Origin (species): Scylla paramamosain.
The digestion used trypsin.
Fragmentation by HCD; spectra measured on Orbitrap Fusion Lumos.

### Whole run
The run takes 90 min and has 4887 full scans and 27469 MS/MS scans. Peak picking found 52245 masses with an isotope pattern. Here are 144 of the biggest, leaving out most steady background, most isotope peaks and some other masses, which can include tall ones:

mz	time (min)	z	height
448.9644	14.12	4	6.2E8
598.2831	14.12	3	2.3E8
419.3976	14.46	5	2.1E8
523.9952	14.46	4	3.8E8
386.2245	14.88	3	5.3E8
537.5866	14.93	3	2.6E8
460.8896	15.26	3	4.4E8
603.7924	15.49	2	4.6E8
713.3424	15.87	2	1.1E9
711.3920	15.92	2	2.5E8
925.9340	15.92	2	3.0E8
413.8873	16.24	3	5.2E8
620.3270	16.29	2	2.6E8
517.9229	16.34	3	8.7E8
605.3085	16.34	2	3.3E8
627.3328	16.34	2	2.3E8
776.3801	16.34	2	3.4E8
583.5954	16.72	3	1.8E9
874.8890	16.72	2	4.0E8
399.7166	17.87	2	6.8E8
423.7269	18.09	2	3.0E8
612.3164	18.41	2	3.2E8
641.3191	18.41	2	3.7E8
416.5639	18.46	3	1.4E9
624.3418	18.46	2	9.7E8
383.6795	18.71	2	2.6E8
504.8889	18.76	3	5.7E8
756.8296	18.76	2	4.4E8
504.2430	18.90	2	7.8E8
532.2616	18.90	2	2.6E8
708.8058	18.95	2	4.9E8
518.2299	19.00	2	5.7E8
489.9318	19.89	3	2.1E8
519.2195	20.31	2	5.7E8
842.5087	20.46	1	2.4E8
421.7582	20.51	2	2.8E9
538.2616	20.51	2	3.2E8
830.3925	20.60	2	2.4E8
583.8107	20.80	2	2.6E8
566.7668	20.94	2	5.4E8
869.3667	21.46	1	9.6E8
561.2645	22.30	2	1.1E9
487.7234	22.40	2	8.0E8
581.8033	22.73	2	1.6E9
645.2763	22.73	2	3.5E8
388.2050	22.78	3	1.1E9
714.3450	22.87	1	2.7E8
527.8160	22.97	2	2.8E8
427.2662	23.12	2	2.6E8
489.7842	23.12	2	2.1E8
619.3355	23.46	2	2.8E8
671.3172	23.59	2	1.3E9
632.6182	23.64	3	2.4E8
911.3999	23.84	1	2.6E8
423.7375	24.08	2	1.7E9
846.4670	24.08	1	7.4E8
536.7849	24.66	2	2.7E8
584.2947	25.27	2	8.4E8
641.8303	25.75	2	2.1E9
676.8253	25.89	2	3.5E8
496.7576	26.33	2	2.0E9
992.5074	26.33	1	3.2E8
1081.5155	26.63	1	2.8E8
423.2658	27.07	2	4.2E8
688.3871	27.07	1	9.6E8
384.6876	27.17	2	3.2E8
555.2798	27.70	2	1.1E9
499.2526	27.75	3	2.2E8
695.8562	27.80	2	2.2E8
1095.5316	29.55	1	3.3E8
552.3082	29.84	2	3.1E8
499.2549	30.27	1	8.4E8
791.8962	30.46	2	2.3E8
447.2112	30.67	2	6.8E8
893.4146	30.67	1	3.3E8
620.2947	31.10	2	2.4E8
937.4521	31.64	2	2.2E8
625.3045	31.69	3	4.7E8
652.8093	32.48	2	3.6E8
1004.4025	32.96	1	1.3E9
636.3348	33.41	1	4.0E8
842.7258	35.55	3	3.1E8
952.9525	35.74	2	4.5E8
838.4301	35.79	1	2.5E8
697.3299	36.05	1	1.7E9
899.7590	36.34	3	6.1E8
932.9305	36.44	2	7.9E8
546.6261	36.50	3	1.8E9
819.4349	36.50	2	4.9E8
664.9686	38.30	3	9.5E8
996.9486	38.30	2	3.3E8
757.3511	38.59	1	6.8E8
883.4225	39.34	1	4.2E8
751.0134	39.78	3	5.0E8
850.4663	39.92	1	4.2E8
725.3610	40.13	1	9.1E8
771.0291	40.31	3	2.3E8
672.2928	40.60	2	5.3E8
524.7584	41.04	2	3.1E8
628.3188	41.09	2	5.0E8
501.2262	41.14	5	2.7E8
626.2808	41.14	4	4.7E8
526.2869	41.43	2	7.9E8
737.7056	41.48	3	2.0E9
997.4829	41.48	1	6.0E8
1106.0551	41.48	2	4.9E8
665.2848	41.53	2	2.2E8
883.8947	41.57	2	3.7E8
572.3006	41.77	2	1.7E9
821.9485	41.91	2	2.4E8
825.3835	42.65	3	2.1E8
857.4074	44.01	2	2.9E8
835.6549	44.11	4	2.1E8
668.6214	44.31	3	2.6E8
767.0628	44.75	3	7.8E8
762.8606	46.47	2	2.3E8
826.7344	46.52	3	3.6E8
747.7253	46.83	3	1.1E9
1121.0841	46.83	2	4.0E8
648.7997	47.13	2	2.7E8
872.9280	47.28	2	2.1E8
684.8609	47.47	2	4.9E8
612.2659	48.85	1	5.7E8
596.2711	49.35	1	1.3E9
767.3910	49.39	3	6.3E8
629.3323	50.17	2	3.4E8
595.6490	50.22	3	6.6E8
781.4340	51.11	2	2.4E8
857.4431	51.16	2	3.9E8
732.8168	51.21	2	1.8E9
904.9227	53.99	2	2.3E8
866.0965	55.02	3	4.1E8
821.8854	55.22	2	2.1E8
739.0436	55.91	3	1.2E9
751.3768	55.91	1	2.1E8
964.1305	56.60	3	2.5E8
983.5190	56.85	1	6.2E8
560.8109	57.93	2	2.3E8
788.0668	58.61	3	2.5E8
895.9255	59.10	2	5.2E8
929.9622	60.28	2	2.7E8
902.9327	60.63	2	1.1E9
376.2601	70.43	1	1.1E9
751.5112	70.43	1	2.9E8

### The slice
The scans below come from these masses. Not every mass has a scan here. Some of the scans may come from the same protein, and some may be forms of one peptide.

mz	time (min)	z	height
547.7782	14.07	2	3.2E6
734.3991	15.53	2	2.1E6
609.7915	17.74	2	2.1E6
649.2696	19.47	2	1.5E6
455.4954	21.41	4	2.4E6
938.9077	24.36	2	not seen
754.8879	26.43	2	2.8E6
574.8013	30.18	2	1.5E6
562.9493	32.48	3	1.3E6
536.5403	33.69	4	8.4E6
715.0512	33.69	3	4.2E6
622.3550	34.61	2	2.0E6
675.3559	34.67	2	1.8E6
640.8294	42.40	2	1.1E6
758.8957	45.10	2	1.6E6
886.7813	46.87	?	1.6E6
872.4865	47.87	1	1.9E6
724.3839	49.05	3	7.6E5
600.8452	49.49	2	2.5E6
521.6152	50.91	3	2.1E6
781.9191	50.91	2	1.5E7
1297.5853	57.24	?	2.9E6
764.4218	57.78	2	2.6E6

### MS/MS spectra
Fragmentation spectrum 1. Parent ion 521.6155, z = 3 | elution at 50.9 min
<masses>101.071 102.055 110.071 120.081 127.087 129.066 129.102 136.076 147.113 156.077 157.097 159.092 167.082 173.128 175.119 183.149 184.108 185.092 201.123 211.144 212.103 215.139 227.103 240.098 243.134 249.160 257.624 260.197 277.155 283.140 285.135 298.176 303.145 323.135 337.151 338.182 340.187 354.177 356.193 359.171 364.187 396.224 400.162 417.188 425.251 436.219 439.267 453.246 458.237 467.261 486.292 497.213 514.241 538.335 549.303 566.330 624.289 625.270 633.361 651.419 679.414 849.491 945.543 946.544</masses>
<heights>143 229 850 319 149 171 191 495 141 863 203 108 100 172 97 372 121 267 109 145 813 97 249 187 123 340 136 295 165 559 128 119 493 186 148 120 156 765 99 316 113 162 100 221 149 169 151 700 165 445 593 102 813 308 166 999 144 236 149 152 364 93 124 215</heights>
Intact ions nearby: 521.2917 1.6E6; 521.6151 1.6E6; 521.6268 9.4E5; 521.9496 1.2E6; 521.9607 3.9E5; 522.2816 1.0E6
Ions assigned:
156.077: y1 +H
303.145: y2 +F
417.188: y3 +N
514.241: y4 +P
257.624: y4^2
211.144: b2 +IP
396.224: b4 +NA
467.261: b5 +A
566.330: b6 +V
679.414: b7 +L
285.135: y2-H2O
400.162: y3-NH3
497.213: y4-NH3
625.270: y5-NH3
549.303: b6-NH3
183.149: a2
439.267: a5
538.335: a6
651.419: a7
283.140: internal-PNA
354.177: internal-PNAA
356.193: internal-NAAV
359.171: internal-PNF
453.246: internal-PNAAV
101.071: immonium Q
102.055: immonium E
110.071: immonium H
120.081: immonium F
Rank 1: IPNAAVLLEQPNFH, probability 99%
Source protein: Tyrosinase copper-binding domain-containing protein (O3P69_004988, A0AAW0UDF1)

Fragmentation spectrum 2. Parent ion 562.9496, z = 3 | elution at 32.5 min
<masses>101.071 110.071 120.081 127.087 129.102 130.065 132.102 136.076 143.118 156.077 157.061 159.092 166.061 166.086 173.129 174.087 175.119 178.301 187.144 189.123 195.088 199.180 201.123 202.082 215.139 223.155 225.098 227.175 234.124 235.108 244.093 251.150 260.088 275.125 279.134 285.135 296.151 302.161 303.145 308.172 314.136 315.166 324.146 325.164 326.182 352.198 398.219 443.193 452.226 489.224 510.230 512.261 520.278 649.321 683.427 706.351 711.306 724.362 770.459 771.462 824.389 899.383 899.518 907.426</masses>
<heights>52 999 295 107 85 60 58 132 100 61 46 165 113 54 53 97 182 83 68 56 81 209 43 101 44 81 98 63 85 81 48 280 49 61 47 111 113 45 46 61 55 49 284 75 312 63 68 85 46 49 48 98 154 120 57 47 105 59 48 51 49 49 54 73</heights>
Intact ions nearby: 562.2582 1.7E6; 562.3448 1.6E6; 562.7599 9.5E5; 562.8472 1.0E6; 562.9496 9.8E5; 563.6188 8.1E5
Ions assigned:
132.102: y1 +L
189.123: y2 +G
326.182: y3 +H
512.261: y4 +W
649.321: y5 +H
325.164: y5^2
202.082: b2 +NS
315.166: b3 +L
452.226: b4 +H
711.306: b7 +SDG
824.389: b8 +L
308.172: y3-H2O
907.426: b9-H2O
174.087: a2
260.088: internal-SDG
352.198: internal-TIH
110.071: immonium H
159.092: immonium W
Rank 1: NSLHSDGLTIHWHGL, probability 99%
Source protein: Uncharacterized protein (O3P69_005600, A0AAW0U6F9)

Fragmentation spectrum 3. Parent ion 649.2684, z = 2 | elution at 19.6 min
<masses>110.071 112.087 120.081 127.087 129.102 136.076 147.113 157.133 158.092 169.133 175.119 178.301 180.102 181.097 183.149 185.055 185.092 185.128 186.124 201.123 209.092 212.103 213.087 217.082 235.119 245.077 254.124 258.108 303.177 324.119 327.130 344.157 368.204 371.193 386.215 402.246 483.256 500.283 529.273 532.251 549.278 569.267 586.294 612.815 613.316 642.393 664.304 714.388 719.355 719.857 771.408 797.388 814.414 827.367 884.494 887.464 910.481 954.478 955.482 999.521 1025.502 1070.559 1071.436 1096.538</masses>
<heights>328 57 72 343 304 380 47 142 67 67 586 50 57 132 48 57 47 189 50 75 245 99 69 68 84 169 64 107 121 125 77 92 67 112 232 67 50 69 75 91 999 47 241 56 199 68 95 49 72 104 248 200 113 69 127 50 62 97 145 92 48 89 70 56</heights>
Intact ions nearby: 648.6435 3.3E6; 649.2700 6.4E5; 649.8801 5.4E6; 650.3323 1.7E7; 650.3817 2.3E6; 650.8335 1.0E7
Ions assigned:
549.278: y4
664.304: y5 +D
827.367: y6 +Y
1071.436: y8 +DE
532.251: y4-NH3
209.092: b2-H2O
324.119: b3-H2O
327.130: internal-DPN
368.204: internal-PNR
112.087: immonium R-NH3
136.076: immonium Y
Rank 1: EPDEYDPNRY, probability 85%
Source protein: Uncharacterized protein (O3P69_005600, A0AAW0U6F9)

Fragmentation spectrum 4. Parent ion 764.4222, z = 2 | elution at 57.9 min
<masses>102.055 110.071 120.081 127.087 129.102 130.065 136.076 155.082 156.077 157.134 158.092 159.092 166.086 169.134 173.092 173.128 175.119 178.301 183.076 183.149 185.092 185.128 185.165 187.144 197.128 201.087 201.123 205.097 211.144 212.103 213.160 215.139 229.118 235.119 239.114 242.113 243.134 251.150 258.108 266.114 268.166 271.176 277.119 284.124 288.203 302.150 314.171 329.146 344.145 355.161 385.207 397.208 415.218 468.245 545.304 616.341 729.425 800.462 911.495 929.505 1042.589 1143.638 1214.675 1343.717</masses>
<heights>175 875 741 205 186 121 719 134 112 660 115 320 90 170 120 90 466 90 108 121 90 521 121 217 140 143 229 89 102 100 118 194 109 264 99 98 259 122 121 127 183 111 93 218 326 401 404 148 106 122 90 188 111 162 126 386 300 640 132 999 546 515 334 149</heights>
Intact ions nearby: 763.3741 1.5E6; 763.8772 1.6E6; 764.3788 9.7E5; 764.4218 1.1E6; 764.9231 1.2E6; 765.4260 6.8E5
Ions assigned:
175.119: y1 +R
288.203: y2 +I
545.304: y4 +QE
616.341: y5 +A
729.425: y6 +I
800.462: y7 +A
929.505: y8 +E
1042.589: y9 +I
1143.638: y10 +T
1214.675: y11 +A
1343.717: y12 +E
185.128: b2 +AL
314.171: b3 +E
385.207: b4 +A
158.092: y1-NH3
271.176: y2-NH3
911.495: y8-H2O
468.245: b5-H2O
157.134: a2
155.082: internal-AT-H2O
173.092: internal-AT
183.076: internal-EA-H2O
187.144: internal-TI-CO
197.128: internal-TI-H2O
201.087: internal-EA
215.139: internal-TI
243.134: internal-LE
258.108: internal-QE
329.146: internal-AQE
415.218: internal-LEAT
102.055: immonium E
Rank 1: ALEATIEAIAQEIR, probability 99%
Source protein: Talin-2 (O3P69_000954, A0AAW0UWY4)

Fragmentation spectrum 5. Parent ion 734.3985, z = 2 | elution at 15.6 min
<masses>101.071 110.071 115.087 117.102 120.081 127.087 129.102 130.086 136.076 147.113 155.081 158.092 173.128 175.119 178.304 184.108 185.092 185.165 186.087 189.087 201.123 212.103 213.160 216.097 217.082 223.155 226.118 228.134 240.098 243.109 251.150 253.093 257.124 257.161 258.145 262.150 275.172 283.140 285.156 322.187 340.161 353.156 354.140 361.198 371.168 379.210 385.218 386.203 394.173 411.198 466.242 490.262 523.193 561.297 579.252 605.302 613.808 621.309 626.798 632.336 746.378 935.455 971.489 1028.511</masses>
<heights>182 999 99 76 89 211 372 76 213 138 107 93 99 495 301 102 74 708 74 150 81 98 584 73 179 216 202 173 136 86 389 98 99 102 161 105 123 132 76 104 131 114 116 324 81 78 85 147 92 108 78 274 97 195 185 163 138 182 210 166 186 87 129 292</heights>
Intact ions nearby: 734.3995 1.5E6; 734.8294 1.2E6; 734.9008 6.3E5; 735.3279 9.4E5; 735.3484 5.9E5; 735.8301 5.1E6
Ions assigned:
147.113: y1 +K
275.172: y2 +Q
490.262: y4 +SQ
561.297: y5 +A
632.336: y6 +A
746.378: y7 +N
971.489: y9 +PQ
1028.511: y10 +G
213.160: b2 +IV
129.102: y1-H2O
130.086: y1-NH3
257.161: y2-H2O
258.145: y2-NH3
385.218: y3-H2O
386.203: y3-NH3
185.165: a2
257.124: internal-NAA
283.140: internal-QGP
285.156: internal-VQG
340.161: internal-PQN
411.198: internal-QGPQ
101.071: immonium Q
Rank 1: IVVQGPQNAASQQK, probability 99%
Source protein: Talin-2 (O3P69_000954, A0AAW0UWY4)

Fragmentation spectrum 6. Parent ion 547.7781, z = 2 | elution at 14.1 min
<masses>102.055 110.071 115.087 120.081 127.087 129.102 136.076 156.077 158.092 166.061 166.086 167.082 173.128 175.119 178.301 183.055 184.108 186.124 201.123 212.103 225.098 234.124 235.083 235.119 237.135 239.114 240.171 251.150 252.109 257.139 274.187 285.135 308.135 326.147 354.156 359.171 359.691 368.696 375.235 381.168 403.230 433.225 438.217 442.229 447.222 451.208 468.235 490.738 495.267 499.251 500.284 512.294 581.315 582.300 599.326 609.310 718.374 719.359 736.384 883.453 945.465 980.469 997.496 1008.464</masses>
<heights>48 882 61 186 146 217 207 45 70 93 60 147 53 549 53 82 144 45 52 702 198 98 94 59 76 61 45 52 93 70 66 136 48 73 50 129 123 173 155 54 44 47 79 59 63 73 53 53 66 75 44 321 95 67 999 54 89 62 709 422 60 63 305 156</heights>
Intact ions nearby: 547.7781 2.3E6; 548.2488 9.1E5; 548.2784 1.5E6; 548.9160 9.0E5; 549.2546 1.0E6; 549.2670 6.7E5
Ions assigned:
175.119: y1 +R
274.187: y2 +V
375.235: y3 +T
512.294: y4 +H
599.326: y5 +S
736.384: y6 +H
368.696: y6^2
883.453: y7 +F
442.229: y7^2
997.496: y8 +N
499.251: y8^2
212.103: b2 +PN
359.171: b3 +F
158.092: y1-NH3
495.267: y4-NH3
581.315: y5-H2O
582.300: y5-NH3
718.374: y6-H2O
719.359: y6-NH3
359.691: y6-H2O^2
433.225: y7-H2O^2
980.469: y8-NH3
490.738: y8-NH3^2
184.108: a2
173.128: internal-TV-CO
201.123: internal-TV
225.098: internal-HS
239.114: internal-HT
257.139: internal-FH-CO
285.135: internal-FH
308.135: internal-SHT-H2O
326.147: internal-SHT
110.071: immonium H
120.081: immonium F
Rank 1: PNFHSHTVR, probability 99%
Source protein: Tyrosinase copper-binding domain-containing protein (O3P69_004988, A0AAW0UDF1)

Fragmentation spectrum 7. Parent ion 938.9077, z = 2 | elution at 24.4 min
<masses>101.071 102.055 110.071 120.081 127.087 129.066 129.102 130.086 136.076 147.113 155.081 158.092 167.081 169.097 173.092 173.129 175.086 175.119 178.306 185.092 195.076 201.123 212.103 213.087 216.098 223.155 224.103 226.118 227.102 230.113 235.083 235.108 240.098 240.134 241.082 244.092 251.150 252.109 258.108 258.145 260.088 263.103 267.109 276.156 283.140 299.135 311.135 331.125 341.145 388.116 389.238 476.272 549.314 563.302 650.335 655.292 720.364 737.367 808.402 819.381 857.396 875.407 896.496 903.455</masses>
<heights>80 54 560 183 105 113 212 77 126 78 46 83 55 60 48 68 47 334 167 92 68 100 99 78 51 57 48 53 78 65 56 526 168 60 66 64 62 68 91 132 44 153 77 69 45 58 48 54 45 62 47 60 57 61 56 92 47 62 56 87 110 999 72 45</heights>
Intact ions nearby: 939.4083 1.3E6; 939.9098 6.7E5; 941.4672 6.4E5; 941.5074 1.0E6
Ions assigned:
147.113: y1 +K
276.156: y2 +E
389.238: y3 +L
476.272: y4 +S
563.302: y5 +S
650.335: y6 +S
737.367: y7 +S
808.402: y8 +A
263.103: b2 +DF
129.102: y1-H2O
130.086: y1-NH3
258.145: y2-H2O
235.108: a2
212.103: internal-AAS-H2O
230.113: internal-AAS
101.071: immonium Q
102.055: immonium E
120.081: immonium F
Rank 1: DFEQEM(ox)TTAASSSSLEK, probability 99%
Source protein: Actin (O3P69_001033, A0AAW0UNA2)

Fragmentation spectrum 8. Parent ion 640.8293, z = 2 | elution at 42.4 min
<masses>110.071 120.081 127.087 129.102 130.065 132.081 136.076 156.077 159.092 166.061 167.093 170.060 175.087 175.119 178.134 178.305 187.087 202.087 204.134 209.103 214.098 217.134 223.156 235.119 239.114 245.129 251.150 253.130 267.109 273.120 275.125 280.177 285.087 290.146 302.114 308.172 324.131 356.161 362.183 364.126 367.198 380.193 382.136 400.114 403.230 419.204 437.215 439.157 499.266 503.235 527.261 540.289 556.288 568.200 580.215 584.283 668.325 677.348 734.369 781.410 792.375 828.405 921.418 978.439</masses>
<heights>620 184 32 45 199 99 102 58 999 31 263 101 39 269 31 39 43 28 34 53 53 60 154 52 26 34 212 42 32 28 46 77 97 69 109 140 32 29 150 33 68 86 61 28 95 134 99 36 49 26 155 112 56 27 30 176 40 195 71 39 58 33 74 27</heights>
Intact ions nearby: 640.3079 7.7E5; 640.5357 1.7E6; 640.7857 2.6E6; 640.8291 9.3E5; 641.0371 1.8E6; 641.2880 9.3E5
Ions assigned:
204.134: y2 +GK
367.198: y3 +Y
668.325: y6 +TAE
781.410: y7 +L
302.114: b2 +WD
129.102: y1-H2O
136.076: immonium Y
159.092: immonium W
Rank 1: WDVVLTAEYGK, probability 99%
Source protein: Uncharacterized protein (O3P69_005600, A0AAW0U6F9)

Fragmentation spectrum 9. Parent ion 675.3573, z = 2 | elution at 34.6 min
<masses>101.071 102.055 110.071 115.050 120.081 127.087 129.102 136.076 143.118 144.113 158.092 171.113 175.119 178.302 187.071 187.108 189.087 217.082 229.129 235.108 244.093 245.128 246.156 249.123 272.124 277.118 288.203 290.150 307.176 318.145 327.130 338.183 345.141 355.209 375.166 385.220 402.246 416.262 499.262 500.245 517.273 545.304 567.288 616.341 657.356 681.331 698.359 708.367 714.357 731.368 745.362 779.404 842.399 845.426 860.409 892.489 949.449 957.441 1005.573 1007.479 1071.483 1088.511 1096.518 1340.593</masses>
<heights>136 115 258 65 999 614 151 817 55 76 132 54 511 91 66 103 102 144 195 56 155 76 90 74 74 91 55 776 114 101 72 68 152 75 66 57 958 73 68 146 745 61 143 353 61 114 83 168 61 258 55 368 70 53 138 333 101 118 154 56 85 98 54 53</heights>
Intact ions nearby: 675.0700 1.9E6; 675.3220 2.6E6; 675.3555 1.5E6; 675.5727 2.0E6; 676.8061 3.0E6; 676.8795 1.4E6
Ions assigned:
175.119: y1 +R
288.203: y2 +L
416.262: y3 +Q
545.304: y4 +E
708.367: y5 +Y
779.404: y6 +A
892.489: y7 +L
1005.573: y8 +L
217.082: b2 +SE
345.141: b3 +Q
158.092: y1-NH3
327.130: b3-H2O
189.087: a2
101.071: immonium Q
102.055: immonium E
136.076: immonium Y
Rank 1: SEQLLAYEQLR, probability 99%
Source protein: Uncharacterized protein (O3P69_020169, A0AAW0TK34)

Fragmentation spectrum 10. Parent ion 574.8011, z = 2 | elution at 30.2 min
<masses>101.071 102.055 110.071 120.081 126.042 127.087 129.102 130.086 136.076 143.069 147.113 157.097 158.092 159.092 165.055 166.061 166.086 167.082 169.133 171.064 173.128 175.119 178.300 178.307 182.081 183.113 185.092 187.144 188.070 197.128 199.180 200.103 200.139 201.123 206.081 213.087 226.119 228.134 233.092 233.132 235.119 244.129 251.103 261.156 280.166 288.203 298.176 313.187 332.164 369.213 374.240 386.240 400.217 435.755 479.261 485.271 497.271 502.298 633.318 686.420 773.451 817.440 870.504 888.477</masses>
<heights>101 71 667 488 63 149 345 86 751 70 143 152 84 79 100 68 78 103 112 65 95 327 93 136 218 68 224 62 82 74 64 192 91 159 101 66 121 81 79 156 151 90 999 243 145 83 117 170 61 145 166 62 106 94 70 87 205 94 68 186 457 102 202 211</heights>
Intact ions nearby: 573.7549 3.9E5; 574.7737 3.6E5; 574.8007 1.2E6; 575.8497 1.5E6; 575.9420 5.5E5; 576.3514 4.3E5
Ions assigned:
175.119: y1 +R
633.318: y5
817.440: y7 +AL
888.477: y8 +A
332.164: b3 +M(ox)IA
158.092: y1-NH3
400.217: y7-H2O^2
197.128: b2-CH4SO
233.132: a2
102.055: immonium E
Rank 1: M(ox)IAALLETDR, probability 90%
Source protein: Talin-2 (O3P69_000954, A0AAW0UWY4)

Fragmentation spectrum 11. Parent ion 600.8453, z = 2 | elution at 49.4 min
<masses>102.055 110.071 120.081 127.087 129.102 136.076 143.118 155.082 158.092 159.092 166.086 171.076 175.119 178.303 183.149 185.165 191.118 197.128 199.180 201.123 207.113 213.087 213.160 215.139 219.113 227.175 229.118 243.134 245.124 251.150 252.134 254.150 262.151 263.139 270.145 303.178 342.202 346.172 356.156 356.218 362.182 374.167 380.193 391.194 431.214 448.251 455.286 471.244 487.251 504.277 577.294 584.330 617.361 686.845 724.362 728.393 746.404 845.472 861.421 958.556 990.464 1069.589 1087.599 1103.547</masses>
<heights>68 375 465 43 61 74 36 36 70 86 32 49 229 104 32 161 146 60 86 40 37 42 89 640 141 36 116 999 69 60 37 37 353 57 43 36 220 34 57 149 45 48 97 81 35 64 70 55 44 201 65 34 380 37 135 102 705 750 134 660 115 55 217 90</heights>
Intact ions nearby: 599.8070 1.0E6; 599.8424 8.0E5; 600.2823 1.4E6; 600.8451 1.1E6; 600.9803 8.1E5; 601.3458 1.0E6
Ions assigned:
175.119: y1 +R
262.151: y2 +S
391.194: y3 +E
504.277: y4 +I
617.361: y5 +I
746.404: y6 +E
845.472: y7 +V
958.556: y8 +I
1087.599: y9 +E
243.134: b2 +IE
356.218: b3 +I
455.286: b4 +V
584.330: b5 +E
158.092: y1-NH3
245.124: y2-NH3
374.167: y3-NH3
487.251: y4-NH3
728.393: y6-H2O
1069.589: y9-H2O
215.139: a2
185.165: internal-IV-CO
199.180: internal-II-CO
201.123: internal-VE-CO
213.160: internal-IV
227.175: internal-II
229.118: internal-VE
342.202: internal-EIV
471.244: internal-EIVE
102.055: immonium E
Rank 1: IEIVEIIESR, probability 99%
Source protein: Uncharacterized protein (O3P69_020169, A0AAW0TK34)

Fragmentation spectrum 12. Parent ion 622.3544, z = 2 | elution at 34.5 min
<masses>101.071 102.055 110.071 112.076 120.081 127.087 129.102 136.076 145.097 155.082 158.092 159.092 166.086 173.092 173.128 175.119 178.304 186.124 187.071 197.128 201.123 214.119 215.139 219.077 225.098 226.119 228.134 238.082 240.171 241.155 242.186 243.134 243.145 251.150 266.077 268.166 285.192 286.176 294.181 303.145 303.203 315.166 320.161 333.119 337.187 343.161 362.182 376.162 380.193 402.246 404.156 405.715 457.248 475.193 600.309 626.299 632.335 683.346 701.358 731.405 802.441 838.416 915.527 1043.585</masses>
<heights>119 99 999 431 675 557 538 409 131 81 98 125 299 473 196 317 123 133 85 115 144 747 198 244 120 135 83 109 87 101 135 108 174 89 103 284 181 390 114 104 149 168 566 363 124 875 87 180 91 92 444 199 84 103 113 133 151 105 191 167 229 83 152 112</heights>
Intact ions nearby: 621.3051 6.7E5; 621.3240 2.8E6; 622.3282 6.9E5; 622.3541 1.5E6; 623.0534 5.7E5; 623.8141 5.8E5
Ions assigned:
175.119: y1 +R
632.335: y6
731.405: y7 +V
802.441: y8 +A
915.527: y9 +L
1043.585: y10 +Q
201.123: b2 +TV
158.092: y1-NH3
173.128: a2
101.071: immonium Q
102.055: immonium E
Rank 1: TVQLAVALESGR, probability 90%
Source protein: Cytosol aminopeptidase domain-containing protein (O3P69_003824, A0AAW0UFT0)

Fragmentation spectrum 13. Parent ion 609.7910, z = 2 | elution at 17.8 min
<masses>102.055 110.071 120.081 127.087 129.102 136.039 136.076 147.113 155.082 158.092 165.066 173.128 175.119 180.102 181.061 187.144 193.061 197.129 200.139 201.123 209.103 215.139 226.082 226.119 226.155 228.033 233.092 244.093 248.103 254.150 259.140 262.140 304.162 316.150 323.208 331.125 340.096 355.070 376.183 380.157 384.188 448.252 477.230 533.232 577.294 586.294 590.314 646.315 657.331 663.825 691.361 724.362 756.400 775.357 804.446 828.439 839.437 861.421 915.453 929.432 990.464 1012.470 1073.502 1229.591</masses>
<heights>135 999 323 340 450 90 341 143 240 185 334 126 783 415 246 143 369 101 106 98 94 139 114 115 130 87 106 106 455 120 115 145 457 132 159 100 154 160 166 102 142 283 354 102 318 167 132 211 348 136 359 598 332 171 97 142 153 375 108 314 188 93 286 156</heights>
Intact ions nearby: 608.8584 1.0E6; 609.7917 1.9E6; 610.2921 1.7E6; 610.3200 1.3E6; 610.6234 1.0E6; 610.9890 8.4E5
Ions assigned:
175.119: y1 +R
304.162: y2 +E
586.294: y5 +ANP
657.331: y6 +A
756.400: y7 +V
316.150: b3 +SDL
158.092: y1-NH3
384.188: y3-NH3
839.437: y8-CH4SO
102.055: immonium E
Rank 1: SDLM(ox)VAANPER, probability 99%
Source protein: Talin-2 (O3P69_000954, A0AAW0UWY4)

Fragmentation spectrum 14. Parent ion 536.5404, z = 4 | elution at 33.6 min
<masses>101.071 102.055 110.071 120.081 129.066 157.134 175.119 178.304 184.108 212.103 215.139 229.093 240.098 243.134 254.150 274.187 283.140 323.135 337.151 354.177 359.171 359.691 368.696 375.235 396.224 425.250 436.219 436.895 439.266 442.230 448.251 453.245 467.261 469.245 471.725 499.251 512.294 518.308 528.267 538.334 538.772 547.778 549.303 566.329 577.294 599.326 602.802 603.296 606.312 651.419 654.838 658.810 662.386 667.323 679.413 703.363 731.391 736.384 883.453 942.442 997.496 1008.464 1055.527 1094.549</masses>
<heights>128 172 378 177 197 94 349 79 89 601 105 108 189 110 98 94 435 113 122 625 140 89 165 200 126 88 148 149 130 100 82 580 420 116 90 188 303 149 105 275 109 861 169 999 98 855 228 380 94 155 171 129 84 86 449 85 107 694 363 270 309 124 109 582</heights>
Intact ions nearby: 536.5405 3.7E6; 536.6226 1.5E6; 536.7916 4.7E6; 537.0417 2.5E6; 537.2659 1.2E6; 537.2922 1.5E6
Relative to scan 1, this peptide measures about 580.31 Da heavier. Shared peaks include scan 1's b4, b5, b6 and b7. Shifted by that mass, divided by the ion's charge: that scan's y1 to 736.384 (y6 here), y2 to 883.453 (y7 here), y3 to 997.496 (y8 here), y4 to 1094.549 (y9 here), y4^2 to 547.778 (y9^2 here).
Ions assigned:
175.119: y1 +R
274.187: y2 +V
375.235: y3 +T
512.294: y4 +H
599.326: y5 +S
736.384: y6 +H
368.696: y6^2
883.453: y7 +F
442.230: y7^2
997.496: y8 +N
499.251: y8^2
1094.549: y9 +P
547.778: y9^2
396.224: b4
467.261: b5 +A
566.329: b6 +V
679.413: b7 +L
359.691: y6-H2O^2
538.772: y9-H2O^2
602.802: y10-H2O^2
603.296: y10-NH3^2
667.323: y11-H2O^2
549.303: b6-NH3
662.386: b7-NH3
439.266: a5
538.334: a6
651.419: a7
184.108: internal-PN-CO
212.103: internal-PN
215.139: internal-LE-CO
243.134: internal-LE
283.140: internal-PNA
354.177: internal-PNAA
359.171: internal-PNF
453.245: internal-PNAAV
101.071: immonium Q
102.055: immonium E
110.071: immonium H
120.081: immonium F
Rank 1: IPNAAVLLEQPNFHSHTVR, probability 99%
Source protein: Tyrosinase copper-binding domain-containing protein (O3P69_004988, A0AAW0UDF1)

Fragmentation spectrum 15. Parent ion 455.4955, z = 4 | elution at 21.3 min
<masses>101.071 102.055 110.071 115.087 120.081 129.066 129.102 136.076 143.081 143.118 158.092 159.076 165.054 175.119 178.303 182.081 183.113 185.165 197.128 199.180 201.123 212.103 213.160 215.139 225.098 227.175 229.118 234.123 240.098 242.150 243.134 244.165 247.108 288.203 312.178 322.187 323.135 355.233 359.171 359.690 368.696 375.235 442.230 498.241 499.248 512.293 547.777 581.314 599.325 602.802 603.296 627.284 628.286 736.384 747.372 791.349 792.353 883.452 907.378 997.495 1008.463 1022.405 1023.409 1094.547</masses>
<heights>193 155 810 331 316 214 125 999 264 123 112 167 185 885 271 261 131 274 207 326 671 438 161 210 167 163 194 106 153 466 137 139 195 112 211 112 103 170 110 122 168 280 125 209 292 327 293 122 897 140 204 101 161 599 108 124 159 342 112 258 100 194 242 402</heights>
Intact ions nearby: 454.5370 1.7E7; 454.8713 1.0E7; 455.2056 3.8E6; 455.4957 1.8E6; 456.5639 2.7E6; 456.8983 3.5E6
Against scan 14, the neutral mass is about 324.18 Da lighter. Shared peaks include that scan's y6, y6^2, y7, y7^2, y8, y8^2, y9 and y9^2. Moved by the same mass: scan 14's b5 to 143.081 (b2 here), b6 to 242.150 (b3 here), b7 to 355.233 (b4 here).
Ions assigned:
175.119: y1 +R
375.235: y3 +TV
512.293: y4 +H
599.325: y5 +S
736.384: y6 +H
368.696: y6^2
883.452: y7 +F
442.230: y7^2
997.495: y8 +N
499.248: y8^2
1094.547: y9 +P
547.777: y9^2
143.081: b2 +AA
242.150: b3 +V
355.233: b4 +L
158.092: y1-NH3
581.314: y5-H2O
359.690: y6-H2O^2
602.802: y10-H2O^2
603.296: y10-NH3^2
115.087: a2
183.113: internal-TV-H2O
185.165: internal-VL-CO
199.180: internal-LL-CO
201.123: internal-TV
212.103: internal-PN
213.160: internal-VL
215.139: internal-LE-CO
225.098: internal-HS
227.175: internal-LL
243.134: internal-LE
359.171: internal-PNF
101.071: immonium Q
102.055: immonium E
110.071: immonium H
120.081: immonium F
Rank 1: AAVLLEQPNFHSHTVR, probability 99%
Source protein: Tyrosinase copper-binding domain-containing protein (O3P69_004988, A0AAW0UDF1)

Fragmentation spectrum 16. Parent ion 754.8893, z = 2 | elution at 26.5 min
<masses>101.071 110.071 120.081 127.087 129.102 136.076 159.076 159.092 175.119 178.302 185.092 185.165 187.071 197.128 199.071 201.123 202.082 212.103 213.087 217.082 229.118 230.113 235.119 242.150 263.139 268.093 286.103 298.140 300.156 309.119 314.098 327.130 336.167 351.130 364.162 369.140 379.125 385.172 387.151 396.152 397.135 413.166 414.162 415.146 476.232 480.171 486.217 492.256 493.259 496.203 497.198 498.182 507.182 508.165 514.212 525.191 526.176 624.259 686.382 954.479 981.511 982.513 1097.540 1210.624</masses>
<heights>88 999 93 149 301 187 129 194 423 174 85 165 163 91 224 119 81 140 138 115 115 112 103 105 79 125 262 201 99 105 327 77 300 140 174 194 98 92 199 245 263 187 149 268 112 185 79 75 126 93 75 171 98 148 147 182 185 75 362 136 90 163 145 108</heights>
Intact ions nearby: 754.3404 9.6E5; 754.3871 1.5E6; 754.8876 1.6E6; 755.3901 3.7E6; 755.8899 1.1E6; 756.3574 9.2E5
Ions assigned:
175.119: y1 +R
686.382: y6
981.511: y9 +GTH
187.071: b2 +DA
300.156: b3 +I
159.076: a2
336.167: internal-THP
110.071: immonium H
Rank 1: DAILDGTHPVTVDR, probability 90%
Source protein: Talin-2 (O3P69_000954, A0AAW0UWY4)

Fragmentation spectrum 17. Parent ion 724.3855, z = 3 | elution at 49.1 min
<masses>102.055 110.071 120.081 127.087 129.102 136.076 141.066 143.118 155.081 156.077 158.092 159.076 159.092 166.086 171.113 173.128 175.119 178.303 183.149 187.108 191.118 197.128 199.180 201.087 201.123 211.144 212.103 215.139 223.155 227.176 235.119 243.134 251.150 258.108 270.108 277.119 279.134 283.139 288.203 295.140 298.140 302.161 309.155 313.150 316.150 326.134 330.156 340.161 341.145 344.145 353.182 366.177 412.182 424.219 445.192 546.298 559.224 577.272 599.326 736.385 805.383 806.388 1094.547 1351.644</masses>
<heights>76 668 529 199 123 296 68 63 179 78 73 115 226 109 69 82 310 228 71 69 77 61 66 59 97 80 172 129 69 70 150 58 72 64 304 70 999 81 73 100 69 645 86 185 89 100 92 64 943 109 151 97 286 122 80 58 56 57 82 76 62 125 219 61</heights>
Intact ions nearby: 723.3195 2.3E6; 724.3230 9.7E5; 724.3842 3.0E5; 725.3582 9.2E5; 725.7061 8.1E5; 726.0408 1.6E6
Ions assigned:
175.119: y1 +R
599.326: y5
736.385: y6 +H
1094.547: y9 +PNF
1351.644: y11 +EQ
353.182: b3 +(fo)-IPN
424.219: b4 +A
158.092: y1-NH3
211.144: a2
283.139: internal-PNA
340.161: internal-QPN
102.055: immonium E
110.071: immonium H
120.081: immonium F
Rank 1: (fo)-IPNAAVLLEQPNFHSHTVR, probability 35%
Source protein: Tyrosinase copper-binding domain-containing protein (O3P69_004988, A0AAW0UDF1), if the peptide is right

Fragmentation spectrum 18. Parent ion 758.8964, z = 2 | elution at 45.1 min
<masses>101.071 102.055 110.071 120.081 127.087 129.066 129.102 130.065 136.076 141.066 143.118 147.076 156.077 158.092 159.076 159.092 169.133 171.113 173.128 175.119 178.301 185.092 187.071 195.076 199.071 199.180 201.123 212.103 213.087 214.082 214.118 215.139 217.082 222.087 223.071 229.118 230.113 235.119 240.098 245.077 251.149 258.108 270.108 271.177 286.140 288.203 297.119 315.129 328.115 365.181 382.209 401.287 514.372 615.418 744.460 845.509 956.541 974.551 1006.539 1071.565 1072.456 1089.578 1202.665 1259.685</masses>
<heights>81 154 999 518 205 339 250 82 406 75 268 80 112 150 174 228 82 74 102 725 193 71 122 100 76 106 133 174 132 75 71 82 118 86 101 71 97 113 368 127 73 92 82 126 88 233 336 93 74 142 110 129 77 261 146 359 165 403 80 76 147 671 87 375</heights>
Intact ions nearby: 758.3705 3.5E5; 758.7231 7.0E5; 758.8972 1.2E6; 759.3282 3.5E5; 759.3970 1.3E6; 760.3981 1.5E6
Ions assigned:
175.119: y1 +R
288.203: y2 +L
401.287: y3 +L
514.372: y4 +L
615.418: y5 +T
744.460: y6 +E
845.509: y7 +T
974.551: y8 +E
1089.578: y9 +D
1202.665: y10 +I
1259.685: y11 +G
258.108: b2 +EQ
315.129: b3 +G
158.092: y1-NH3
271.177: y2-NH3
956.541: y8-H2O
1071.565: y9-H2O
240.098: b2-H2O
297.119: b3-H2O
102.055: a1
230.113: a2
143.118: internal-GI-CO
171.113: internal-GI
201.123: internal-ID-CO
215.139: internal-TL
217.082: internal-DE-CO
229.118: internal-ID
245.077: internal-DE
286.140: internal-GID
101.071: immonium Q
Rank 1: EQGIDETETLLLR, probability 99%
Source protein: Talin-2 (O3P69_000954, A0AAW0UWY4)

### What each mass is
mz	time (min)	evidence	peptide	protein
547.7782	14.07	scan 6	PNFHSHTVR	Tyrosinase copper-binding domain-containing protein (A0AAW0UDF1)
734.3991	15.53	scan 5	IVVQGPQNAASQQK	Talin-2 (A0AAW0UWY4)
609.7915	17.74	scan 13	SDLM(ox)VAANPER	Talin-2 (A0AAW0UWY4)
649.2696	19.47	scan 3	EPDEYDPNRY	Uncharacterized protein (A0AAW0U6F9)
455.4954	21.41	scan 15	AAVLLEQPNFHSHTVR	Tyrosinase copper-binding domain-containing protein (A0AAW0UDF1)
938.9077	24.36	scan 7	DFEQEM(ox)TTAASSSSLEK	Actin (A0AAW0UNA2)
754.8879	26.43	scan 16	DAILDGTHPVTVDR	Talin-2 (A0AAW0UWY4)
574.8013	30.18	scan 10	M(ox)IAALLETDR	Talin-2 (A0AAW0UWY4)
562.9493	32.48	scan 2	NSLHSDGLTIHWHGL	Uncharacterized protein (A0AAW0U6F9)
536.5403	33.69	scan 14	IPNAAVLLEQPNFHSHTVR	Tyrosinase copper-binding domain-containing protein (A0AAW0UDF1)
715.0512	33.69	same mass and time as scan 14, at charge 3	IPNAAVLLEQPNFHSHTVR	Tyrosinase copper-binding domain-containing protein (A0AAW0UDF1)
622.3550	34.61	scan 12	TVQLAVALESGR	Cytosol aminopeptidase domain-containing protein (A0AAW0UFT0)
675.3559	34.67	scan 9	SEQLLAYEQLR	Uncharacterized protein (A0AAW0TK34)
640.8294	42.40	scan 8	WDVVLTAEYGK	Uncharacterized protein (A0AAW0U6F9)
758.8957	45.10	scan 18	EQGIDETETLLLR	Talin-2 (A0AAW0UWY4)
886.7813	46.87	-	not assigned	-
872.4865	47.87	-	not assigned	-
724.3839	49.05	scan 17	(fo)-IPNAAVLLEQPNFHSHTVR (only a guess)	Tyrosinase copper-binding domain-containing protein (A0AAW0UDF1), if the peptide is right
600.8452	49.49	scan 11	IEIVEIIESR	Uncharacterized protein (A0AAW0TK34)
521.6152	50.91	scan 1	IPNAAVLLEQPNFH	Tyrosinase copper-binding domain-containing protein (A0AAW0UDF1)
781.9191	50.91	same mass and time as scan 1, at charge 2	IPNAAVLLEQPNFH	Tyrosinase copper-binding domain-containing protein (A0AAW0UDF1)
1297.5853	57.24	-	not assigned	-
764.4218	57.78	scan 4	ALEATIEAIAQEIR	Talin-2 (A0AAW0UWY4)

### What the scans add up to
- Scans 1, 6, 14 and 15: 4 peptides of Tyrosinase copper-binding domain-containing protein (O3P69_004988, A0AAW0UDF1). These scans cover residues 639-657 of its 834 residues. Scan 17 may belong here too.
- Scans 2, 3 and 8: 3 peptides of Uncharacterized protein (O3P69_005600, A0AAW0U6F9). These scans cover residues 122-136, 207-216 and 338-348 of its 682 residues.
- Scans 4, 5, 10, 13, 16 and 18: 6 peptides of Talin-2 (O3P69_000954, A0AAW0UWY4). These scans cover residues 187-199, 226-239, 612-621, 638-648, 1187-1200 and 2163-2176 of its 2708 residues.
- Scans 9 and 11: 2 peptides of Uncharacterized protein (O3P69_020169, A0AAW0TK34). These scans cover residues 77-86 and 165-175 of its 319 residues.